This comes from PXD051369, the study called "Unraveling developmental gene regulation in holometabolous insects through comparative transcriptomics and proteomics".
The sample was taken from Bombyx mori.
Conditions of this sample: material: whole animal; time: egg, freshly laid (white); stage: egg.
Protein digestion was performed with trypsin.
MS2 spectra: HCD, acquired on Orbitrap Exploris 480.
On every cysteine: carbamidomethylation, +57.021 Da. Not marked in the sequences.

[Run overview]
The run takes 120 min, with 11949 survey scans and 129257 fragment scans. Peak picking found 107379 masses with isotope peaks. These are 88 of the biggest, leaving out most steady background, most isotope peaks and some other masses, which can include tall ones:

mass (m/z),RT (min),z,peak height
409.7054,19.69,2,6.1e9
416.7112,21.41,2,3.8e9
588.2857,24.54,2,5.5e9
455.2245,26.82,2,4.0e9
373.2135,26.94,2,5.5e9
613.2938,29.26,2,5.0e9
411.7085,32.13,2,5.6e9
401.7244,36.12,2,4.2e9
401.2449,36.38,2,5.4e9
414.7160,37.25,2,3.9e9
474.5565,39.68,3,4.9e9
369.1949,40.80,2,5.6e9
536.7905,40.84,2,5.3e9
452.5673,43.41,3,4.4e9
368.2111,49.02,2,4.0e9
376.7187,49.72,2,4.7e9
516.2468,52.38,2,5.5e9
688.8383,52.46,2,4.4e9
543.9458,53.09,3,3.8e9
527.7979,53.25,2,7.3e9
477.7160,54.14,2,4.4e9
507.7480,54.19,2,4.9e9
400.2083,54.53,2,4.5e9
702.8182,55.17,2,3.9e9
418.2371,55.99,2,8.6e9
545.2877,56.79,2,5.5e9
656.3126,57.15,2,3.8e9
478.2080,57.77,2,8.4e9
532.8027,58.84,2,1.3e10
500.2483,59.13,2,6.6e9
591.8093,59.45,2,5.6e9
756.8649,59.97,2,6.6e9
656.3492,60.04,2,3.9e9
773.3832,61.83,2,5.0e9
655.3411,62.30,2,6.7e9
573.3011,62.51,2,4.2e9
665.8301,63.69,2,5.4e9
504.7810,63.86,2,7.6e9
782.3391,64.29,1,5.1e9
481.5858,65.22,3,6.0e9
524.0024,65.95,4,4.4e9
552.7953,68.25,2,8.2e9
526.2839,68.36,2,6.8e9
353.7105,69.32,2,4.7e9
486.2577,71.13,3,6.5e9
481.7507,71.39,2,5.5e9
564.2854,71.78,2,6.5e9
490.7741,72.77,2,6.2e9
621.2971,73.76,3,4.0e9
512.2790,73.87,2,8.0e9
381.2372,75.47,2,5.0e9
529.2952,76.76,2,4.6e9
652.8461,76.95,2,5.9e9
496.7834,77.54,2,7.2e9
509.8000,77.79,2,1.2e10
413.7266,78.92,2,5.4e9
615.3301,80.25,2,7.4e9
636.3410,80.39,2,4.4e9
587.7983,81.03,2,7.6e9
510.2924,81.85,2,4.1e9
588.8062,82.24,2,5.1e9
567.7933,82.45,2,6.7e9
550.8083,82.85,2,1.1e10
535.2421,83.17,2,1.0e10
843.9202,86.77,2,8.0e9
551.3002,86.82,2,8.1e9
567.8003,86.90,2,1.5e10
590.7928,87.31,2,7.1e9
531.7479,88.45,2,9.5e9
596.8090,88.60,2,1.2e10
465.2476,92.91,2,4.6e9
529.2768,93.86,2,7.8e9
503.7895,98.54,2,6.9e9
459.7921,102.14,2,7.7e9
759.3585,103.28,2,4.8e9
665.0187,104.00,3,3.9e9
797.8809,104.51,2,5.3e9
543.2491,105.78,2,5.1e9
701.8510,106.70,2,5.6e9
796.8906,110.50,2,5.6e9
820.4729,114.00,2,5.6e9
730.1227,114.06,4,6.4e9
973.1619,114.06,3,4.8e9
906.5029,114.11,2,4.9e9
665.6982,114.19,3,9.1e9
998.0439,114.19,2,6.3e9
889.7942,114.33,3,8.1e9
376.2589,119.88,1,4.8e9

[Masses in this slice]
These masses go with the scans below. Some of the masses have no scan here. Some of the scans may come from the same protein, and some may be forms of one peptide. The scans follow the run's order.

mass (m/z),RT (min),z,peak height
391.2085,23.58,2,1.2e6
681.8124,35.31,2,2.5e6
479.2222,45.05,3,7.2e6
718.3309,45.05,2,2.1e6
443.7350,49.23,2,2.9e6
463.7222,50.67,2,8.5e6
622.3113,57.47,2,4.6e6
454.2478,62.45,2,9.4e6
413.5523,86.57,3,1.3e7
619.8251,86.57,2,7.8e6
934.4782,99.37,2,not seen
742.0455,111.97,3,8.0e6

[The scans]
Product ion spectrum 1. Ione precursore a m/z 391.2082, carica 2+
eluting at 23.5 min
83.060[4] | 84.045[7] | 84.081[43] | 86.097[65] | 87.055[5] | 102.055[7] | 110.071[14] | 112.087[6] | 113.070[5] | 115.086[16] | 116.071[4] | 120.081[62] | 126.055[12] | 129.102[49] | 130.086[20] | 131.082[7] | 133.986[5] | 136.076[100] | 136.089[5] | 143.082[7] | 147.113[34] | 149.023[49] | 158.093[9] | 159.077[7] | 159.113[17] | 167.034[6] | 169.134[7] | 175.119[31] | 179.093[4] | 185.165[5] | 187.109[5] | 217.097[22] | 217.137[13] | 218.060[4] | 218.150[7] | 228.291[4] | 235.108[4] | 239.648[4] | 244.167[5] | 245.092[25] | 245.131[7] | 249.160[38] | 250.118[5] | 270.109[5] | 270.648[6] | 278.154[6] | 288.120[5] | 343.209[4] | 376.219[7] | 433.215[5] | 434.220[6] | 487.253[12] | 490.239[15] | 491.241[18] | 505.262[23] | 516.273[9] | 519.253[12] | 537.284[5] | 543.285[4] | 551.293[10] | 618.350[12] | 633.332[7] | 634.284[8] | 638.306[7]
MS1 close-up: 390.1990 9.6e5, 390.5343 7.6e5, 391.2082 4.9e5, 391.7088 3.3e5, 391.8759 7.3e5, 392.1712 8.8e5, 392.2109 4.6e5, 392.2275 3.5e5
Fragment matches: y1 +K 147.113 | y2 +A 218.150 | y4 +GT 376.219 | y5 +E 505.262 | y6 +I 618.350 | y1-H2O 129.102 | y1-NH3 130.086 | y5-H2O 487.253 | a2 249.160 | int. EGT-H2O 270.109 | int. EGT 288.120 | imm. E-H2O 84.045 | imm. K-NH3 84.081 | imm. L/I 86.097 | imm. E 102.055 | imm. Y 136.076
First choice: YIEGTAK
Certainty: 0.95
Protein: Bombyrin (Q95P97)

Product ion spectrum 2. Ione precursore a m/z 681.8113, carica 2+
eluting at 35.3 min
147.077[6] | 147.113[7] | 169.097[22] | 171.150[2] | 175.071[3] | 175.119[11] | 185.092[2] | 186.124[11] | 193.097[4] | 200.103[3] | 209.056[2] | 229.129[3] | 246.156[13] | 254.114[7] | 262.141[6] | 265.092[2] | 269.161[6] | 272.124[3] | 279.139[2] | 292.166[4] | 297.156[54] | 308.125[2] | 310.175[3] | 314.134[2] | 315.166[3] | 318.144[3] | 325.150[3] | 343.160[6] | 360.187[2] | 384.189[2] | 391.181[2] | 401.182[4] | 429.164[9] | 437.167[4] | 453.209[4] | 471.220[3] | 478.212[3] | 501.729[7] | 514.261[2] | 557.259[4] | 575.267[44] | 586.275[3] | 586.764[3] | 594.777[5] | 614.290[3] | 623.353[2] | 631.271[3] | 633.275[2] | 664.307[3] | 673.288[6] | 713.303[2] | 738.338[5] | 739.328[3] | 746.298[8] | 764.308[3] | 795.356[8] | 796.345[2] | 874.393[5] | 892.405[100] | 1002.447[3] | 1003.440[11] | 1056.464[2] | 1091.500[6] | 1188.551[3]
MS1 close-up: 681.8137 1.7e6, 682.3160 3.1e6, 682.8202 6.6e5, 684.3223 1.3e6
Fragment matches: y1 +K 147.113 | y2 +D 262.141 | y3 +E 391.181 | y4 +S 478.212 | y5 +P 575.267 | y6 +Y 738.338 | y7 +G 795.356 | y8 +P 892.405 | y10 +AQ 1091.500 | y11 +P 1188.551 | y11++ 594.777 | b2 +SS 175.071 | b3 +P 272.124 | b4 +A 343.160 | b5 +Q 471.220 | y5-H2O 557.259 | y8-H2O 874.393 | y9-H2O 1002.447 | y9-NH3 1003.440 | y9-H2O++ 501.729 | y11-NH3++ 586.275 | b3-H2O 254.114 | b4-H2O 325.150 | b5-H2O 453.209 | a2 147.077 | a4 315.166 | int. PA 169.097 | int. SP 185.092 | int. AQ 200.103 | int. PAQ 297.156 | int. PSE 314.134 | int. PGY 318.144 | int. SPAQ 384.189 | int. PSED 429.164 | int. PAQPGY 614.290 | int. PGYPSE 631.271
First choice: SSPAQPGYPSEDK
Certainty: 0.99
Protein: Mitochondrial genome maintenance exonuclease 1 (101746665, A0A8R1WLC6)

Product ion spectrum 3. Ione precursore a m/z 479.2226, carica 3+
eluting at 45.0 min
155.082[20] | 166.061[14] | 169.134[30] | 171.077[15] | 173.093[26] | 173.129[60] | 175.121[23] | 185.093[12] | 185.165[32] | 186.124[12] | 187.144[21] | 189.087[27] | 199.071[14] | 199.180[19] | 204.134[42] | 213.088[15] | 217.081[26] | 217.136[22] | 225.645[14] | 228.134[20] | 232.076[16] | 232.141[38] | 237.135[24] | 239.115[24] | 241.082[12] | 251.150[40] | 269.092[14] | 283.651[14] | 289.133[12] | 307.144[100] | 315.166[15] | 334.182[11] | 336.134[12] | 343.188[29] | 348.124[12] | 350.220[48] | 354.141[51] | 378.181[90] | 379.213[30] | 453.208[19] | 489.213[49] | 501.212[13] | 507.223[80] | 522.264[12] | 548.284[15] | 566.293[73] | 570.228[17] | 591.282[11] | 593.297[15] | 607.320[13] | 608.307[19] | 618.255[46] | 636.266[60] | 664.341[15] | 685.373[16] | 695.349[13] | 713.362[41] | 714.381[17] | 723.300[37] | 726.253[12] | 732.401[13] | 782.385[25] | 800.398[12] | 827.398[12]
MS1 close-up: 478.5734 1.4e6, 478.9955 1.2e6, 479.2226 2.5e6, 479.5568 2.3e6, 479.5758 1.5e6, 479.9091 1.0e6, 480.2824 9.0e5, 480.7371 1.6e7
Fragment matches: y2 +CK 307.144 | y3 +A 378.181 | y4 +E 507.223 | y5 +E 636.266 | y6 +S 723.300 | b3 +LVH 350.220 | b5 +TD 566.293 | b5++ 283.651 | b6 +F 713.362 | b7 +S 800.398 | y2-H2O 289.133 | y4-H2O 489.213 | y5-H2O 618.255 | b5-H2O 548.284 | b6-H2O 695.349 | b7-H2O 782.385 | a2 185.165 | int. TD-CO 189.087 | int. TD-H2O 199.071 | int. TD 217.081 | int. AC 232.076 | int. VH 237.135 | int. HT 239.115 | int. HTD 354.141 | int. VHTD 453.208 | int. HTDF 501.212
First choice: LVHTDFSEEACK
Certainty: 0.98
Protein: Bombyrin (Q95P97)

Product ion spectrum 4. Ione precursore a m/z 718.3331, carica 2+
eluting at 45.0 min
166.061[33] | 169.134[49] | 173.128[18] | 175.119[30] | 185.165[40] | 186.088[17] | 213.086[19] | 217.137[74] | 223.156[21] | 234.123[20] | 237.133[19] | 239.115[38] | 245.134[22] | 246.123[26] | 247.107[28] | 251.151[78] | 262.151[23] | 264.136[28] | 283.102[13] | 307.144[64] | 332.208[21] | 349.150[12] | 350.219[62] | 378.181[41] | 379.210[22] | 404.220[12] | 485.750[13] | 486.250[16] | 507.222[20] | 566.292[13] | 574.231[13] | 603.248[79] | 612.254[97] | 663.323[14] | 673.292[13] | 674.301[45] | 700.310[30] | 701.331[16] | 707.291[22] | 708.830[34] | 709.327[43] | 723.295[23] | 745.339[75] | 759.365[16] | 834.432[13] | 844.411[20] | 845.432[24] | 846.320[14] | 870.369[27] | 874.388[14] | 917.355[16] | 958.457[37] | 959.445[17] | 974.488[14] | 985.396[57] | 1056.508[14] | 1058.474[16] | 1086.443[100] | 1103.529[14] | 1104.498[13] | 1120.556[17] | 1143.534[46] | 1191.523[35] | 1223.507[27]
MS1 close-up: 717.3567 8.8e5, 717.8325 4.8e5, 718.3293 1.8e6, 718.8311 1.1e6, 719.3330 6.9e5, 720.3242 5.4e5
The same neutral mass as scan 3, at another charge and at about the same time. The peaks in common include that scan's b3, b5, y2, y3, y4 and y6.
Fragment matches: y2 +CK 307.144 | y3 +A 378.181 | y4 +E 507.222 | y6 +SE 723.295 | y7 +F 870.369 | y8 +D 985.396 | y9 +T 1086.443 | y10 +H 1223.507 | y10++ 612.254 | b3 +LVH 350.219 | b5 +TD 566.292 | b9 1058.474 | y10-H2O++ 603.248 | b3-H2O 332.208 | a2 185.165 | precursor-H2O++ 709.327
First choice: LVHTDFSEEACK
Certainty: 0.99
Protein: Bombyrin (Q95P97)

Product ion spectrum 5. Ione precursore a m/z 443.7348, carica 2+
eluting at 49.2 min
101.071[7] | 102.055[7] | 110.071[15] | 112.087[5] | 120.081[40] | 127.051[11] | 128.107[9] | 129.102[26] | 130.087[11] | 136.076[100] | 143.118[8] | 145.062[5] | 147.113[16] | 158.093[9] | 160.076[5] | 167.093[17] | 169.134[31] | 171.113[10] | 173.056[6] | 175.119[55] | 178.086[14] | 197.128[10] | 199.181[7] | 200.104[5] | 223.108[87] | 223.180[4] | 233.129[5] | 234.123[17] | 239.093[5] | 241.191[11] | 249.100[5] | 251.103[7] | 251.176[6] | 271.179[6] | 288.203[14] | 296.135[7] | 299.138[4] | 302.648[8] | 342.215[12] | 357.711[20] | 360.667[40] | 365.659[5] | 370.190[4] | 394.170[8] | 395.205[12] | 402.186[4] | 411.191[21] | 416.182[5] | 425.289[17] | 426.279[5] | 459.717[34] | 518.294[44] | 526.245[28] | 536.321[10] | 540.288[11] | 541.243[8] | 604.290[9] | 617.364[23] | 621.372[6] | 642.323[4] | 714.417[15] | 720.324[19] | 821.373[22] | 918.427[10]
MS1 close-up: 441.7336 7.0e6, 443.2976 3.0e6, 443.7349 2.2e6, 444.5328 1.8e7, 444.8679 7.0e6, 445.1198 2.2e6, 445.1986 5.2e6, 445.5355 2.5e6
Fragment matches: y1 +R 175.119 | y2 +L 288.203 | y4 +TE 518.294 | y5 +V 617.364 | y6 +P 714.417 | y6++ 357.711 | b2 +GD 173.056 | y1-NH3 158.093 | y2-NH3 271.179 | a2 145.062 | imm. E 102.055 | imm. R-NH3 112.087
First choice: GDPVTELR
Certainty: 0.99
Protein: Trafficking protein particle complex subunit (692860, Q2F629)

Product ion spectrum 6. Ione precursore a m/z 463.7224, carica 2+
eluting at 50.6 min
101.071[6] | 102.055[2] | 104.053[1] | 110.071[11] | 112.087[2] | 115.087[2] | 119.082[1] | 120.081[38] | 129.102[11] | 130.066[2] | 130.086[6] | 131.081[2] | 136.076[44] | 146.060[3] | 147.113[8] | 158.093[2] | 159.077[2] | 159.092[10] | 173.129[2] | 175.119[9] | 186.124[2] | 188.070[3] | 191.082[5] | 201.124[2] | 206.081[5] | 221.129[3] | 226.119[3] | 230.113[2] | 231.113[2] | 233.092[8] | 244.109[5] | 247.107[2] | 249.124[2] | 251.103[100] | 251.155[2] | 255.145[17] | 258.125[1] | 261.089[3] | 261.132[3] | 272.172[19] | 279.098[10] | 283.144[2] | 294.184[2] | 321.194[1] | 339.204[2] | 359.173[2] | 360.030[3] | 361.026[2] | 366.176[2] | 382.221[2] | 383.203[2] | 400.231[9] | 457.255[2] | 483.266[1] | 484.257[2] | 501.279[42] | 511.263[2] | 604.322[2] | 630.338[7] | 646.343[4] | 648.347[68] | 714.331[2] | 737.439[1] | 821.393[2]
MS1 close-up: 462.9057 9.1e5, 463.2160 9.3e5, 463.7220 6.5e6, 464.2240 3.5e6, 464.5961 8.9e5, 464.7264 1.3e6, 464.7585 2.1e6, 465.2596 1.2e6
Fragment matches: y1 +R 175.119 | y2 +P 272.172 | y3 +Q 400.231 | y4 +T 501.279 | y5 +F 648.347 | b2 +DY 279.098 | y1-NH3 158.093 | y2-NH3 255.145 | y3-H2O 382.221 | y3-NH3 383.203 | y4-H2O 483.266 | y4-NH3 484.257 | y5-H2O 630.338 | b2-H2O 261.089 | a2 251.103 | int. FT-CO 221.129 | int. QP 226.119 | int. TQ 230.113 | int. FT-H2O 231.113 | int. FT 249.124 | imm. Q 101.071 | imm. R-NH3 112.087 | imm. F 120.081 | imm. Y 136.076
First choice: DYFTQPR
Certainty: 0.99
Protein: Mitochondrial genome maintenance exonuclease 1 (101746665, A0A8R1WLC6)

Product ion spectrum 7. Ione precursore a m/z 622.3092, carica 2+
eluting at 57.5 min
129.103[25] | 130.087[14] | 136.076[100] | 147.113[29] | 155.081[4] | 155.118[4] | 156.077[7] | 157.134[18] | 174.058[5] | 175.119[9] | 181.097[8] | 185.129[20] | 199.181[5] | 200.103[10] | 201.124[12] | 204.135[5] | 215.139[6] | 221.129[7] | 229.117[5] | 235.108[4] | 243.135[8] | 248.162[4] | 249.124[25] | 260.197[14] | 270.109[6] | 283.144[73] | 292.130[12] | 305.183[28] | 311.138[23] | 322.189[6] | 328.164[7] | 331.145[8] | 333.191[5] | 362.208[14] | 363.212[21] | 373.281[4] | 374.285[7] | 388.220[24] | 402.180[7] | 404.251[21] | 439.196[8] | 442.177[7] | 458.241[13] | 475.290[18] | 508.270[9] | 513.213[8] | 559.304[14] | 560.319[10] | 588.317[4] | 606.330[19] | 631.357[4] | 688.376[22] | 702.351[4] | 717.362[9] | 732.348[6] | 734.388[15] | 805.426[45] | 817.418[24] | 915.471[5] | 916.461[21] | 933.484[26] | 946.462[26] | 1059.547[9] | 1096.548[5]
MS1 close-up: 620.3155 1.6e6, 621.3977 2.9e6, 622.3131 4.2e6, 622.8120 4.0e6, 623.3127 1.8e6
Fragment matches: y1 +K 147.113 | y2 +T 248.162 | y3 +G 305.183 | y4 +V 404.251 | y5 +A 475.290 | y6 +M 606.330 | y7 +Q 734.388 | y8 +A 805.426 | y9 +Q 933.484 | y10 +Y 1096.548 | b2 +FY 311.138 | b3 +Q 439.196 | y1-H2O 129.103 | y1-NH3 130.087 | y6-H2O 588.317 | y7-NH3 717.362 | y9-H2O 915.471 | y9-NH3 916.461 | y9-H2O++ 458.241 | a2 283.144 | int. QA 200.103 | int. YQ 292.130 | int. QAQ 328.164 | int. AQM 331.145 | int. AQMA 402.180 | imm. Y 136.076
First choice: FYQAQMAVGTK
Certainty: 0.99
Protein: Mitochondrial genome maintenance exonuclease 1 (101746665, A0A8R1WLC6)

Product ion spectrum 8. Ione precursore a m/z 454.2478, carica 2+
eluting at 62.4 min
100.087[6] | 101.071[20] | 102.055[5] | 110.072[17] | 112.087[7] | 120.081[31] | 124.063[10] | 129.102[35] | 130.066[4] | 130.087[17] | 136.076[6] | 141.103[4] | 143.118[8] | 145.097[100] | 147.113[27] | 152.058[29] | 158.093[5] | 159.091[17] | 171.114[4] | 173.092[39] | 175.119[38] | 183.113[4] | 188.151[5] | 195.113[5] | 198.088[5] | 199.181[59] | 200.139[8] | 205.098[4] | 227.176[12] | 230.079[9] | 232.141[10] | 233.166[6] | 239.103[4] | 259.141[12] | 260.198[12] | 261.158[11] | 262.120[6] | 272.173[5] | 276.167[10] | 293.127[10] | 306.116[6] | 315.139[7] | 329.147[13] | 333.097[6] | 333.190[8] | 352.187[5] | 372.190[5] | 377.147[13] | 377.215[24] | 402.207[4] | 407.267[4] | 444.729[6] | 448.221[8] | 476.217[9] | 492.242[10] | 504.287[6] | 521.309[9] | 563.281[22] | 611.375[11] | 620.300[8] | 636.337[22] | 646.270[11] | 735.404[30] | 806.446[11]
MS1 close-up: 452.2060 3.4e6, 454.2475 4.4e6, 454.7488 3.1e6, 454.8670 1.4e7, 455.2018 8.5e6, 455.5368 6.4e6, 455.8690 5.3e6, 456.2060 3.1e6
Fragment matches: y1 +K 147.113 | y2 +I 260.198 | y3 +F 407.267 | y4 +N 521.309 | y4++ 261.158 | y5 +D 636.337 | y6 +V 735.404 | y7 +A 806.446 | b2 +TA 173.092 | y1-H2O 129.102 | y1-NH3 130.087 | y4-NH3 504.287 | a2 145.097 | int. VDN 329.147 | int. DNF 377.147 | int. VDNF 476.217 | imm. F 120.081
First choice: TAVDNFIK
Certainty: 0.99
Protein: Bombyrin (Q95P97)

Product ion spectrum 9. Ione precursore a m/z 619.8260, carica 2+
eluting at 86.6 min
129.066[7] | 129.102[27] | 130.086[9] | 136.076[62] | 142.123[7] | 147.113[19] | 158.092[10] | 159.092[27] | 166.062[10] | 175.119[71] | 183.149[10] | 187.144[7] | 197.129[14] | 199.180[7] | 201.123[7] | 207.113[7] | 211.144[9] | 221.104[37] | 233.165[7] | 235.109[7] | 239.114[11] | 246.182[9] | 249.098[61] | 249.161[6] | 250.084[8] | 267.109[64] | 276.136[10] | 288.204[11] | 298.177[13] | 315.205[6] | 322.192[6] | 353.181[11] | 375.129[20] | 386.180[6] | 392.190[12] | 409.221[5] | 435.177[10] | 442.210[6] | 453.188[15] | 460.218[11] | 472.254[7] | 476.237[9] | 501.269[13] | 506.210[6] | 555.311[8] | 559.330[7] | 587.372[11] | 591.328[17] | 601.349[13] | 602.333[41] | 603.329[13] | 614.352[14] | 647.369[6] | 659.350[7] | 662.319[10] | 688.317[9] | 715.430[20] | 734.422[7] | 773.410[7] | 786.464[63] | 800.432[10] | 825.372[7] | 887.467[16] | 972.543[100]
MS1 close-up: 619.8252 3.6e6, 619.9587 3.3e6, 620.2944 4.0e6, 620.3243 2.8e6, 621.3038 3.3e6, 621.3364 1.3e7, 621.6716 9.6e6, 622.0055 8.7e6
Fragment matches: y1 +R 175.119 | y2 +I 288.204 | y4 +WL 587.372 | y5 +Q 715.430 | y6 +A 786.464 | y7 +W 972.543 | y8++ +H 555.311 | b2 +EH 267.109 | b3 +W 453.188 | y1-NH3 158.092 | b2-H2O 249.098 | b3-H2O 435.177 | b4-H2O 506.210 | a2 239.114 | int. WAQ 386.180 | imm. W 159.092
First choice: EHWAQWLIR
Certainty: 0.99
Protein: Mitochondrial genome maintenance exonuclease 1 (101746665, A0A8R1WLC6)

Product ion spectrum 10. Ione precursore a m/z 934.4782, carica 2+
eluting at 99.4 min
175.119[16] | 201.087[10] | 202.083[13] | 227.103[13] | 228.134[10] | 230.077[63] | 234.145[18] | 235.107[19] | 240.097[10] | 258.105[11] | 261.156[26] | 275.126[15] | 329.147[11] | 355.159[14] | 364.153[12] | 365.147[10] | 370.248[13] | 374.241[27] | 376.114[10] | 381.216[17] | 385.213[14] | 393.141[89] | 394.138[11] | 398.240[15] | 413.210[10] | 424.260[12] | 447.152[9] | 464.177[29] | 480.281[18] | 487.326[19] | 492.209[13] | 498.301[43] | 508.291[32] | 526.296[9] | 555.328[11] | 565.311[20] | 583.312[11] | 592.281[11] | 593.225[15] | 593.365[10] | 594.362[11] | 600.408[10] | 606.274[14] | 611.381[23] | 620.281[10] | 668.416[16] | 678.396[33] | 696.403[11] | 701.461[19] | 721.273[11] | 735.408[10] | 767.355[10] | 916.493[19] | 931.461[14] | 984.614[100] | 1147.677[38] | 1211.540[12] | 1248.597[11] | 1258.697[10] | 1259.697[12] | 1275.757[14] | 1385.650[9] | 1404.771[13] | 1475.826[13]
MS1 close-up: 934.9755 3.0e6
Fragment matches: y2 +NK 261.156 | y3 +L 374.241 | y4 +I 487.326 | y5 +L 600.408 | y6 +T 701.461 | y9 +PSV 984.614 | y10 +Y 1147.677 | y12 +EQ 1404.771 | y13 +A 1475.826 | b2 +ND 230.077 | b3 +Y 393.141 | b4 +A 464.177 | b5 +E 593.225 | b6 +Q 721.273 | y11-NH3 1258.697 | b3-NH3 376.114 | b4-NH3 447.152 | a2 202.083 | a3 365.147 | int. AE 201.087 | int. LN 228.134 | int. YA 235.107 | int. AEQ 329.147 | int. YAE 364.153 | int. YAEQ 492.209 | int. PSVTLI 611.381 | y11-NH3 M+1 1259.697
First choice: NDYAEQYPSVTLILNK
Certainty: 0.99
Protein: Mitochondrial genome maintenance exonuclease 1 (101746665, A0A8R1WLC6)

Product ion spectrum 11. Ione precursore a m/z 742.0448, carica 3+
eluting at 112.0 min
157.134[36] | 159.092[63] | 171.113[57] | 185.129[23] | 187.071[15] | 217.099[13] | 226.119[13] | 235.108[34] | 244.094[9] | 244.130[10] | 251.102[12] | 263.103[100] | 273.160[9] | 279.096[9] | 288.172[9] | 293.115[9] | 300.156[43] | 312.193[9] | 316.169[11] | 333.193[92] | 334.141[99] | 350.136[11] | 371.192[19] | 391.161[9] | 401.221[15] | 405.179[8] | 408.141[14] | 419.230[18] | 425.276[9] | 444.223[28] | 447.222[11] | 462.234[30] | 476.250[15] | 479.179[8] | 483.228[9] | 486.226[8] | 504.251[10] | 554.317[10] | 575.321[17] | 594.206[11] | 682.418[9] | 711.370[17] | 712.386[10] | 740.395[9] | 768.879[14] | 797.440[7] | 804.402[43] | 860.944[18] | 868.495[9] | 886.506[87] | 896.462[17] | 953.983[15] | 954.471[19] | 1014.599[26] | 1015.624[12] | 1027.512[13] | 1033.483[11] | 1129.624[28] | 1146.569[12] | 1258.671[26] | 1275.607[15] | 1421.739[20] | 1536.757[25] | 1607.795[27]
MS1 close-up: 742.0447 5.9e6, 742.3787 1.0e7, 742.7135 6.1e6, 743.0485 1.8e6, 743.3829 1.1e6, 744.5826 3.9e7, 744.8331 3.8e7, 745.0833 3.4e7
Fragment matches: y2 +WK 333.193 | y3 +E 462.234 | y4 +I 575.321 | y7 +PTL 886.506 | y8 +K 1014.599 | y9 +D 1129.624 | y10 +E 1258.671 | y11 +Y 1421.739 | y11++ 711.370 | y12 +D 1536.757 | y13 +A 1607.795 | y13++ 804.402 | y14++ +I 860.944 | y15++ +A 896.462 | y16++ +D 953.983 | y17++ +F 1027.512 | b2 +GI 171.113 | b5 +FDA 504.251 | y2-NH3 316.169 | y3-H2O 444.223 | y7-H2O 868.495 | a5 476.250 | int. AI-CO 157.134 | int. AI 185.129 | int. DA 187.071 | int. FD-CO 235.108 | int. DK 244.130 | int. DY-CO 251.102 | int. FD 263.103 | int. DY 279.096 | int. YE 293.115 | int. DAI 300.156 | int. PTL 312.193 | int. FDA 334.141 | int. ADY 350.136 | int. DAIA 371.192 | int. DYE 408.141 | int. PTLI 425.276 | int. IFDA 447.222 | int. ADYE 479.179 | int. PTLIE 554.317 | int. PTLIEW 740.395 | imm. W 159.092
First choice: GIFDAIADYEDKPTLIEWK
Certainty: 0.99
Protein: Mitochondrial genome maintenance exonuclease 1 (101746665, A0A8R1WLC6)

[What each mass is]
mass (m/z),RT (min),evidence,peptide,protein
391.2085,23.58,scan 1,YIEGTAK,Bombyrin (Q95P97)
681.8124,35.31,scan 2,SSPAQPGYPSEDK,Mitochondrial genome maintenance exonuclease 1 (A0A8R1WLC6)
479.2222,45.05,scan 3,LVHTDFSEEACK,Bombyrin (Q95P97)
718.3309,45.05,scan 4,LVHTDFSEEACK,Bombyrin (Q95P97)
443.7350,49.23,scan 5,GDPVTELR,Trafficking protein particle complex subunit (Q2F629)
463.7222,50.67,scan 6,DYFTQPR,Mitochondrial genome maintenance exonuclease 1 (A0A8R1WLC6)
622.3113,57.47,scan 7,FYQAQMAVGTK,Mitochondrial genome maintenance exonuclease 1 (A0A8R1WLC6)
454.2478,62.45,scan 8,TAVDNFIK,Bombyrin (Q95P97)
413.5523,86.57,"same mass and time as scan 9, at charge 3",EHWAQWLIR,Mitochondrial genome maintenance exonuclease 1 (A0A8R1WLC6)
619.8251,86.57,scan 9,EHWAQWLIR,Mitochondrial genome maintenance exonuclease 1 (A0A8R1WLC6)
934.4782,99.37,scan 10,NDYAEQYPSVTLILNK,Mitochondrial genome maintenance exonuclease 1 (A0A8R1WLC6)
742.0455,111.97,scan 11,GIFDAIADYEDKPTLIEWK,Mitochondrial genome maintenance exonuclease 1 (A0A8R1WLC6)

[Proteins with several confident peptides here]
- Scans 1, 3, 4 and 8: 3 peptides of Bombyrin (Q95P97). These scans cover residues 83-89, 159-166 and 177-188 of its 201 residues.
- Scans 2, 6, 7, 9, 10 and 11: 6 peptides of Mitochondrial genome maintenance exonuclease 1 (101746665, A0A8R1WLC6). These scans cover residues 143-155, 164-179, 208-218, 225-231, 273-291 and 355-363 of its 394 residues.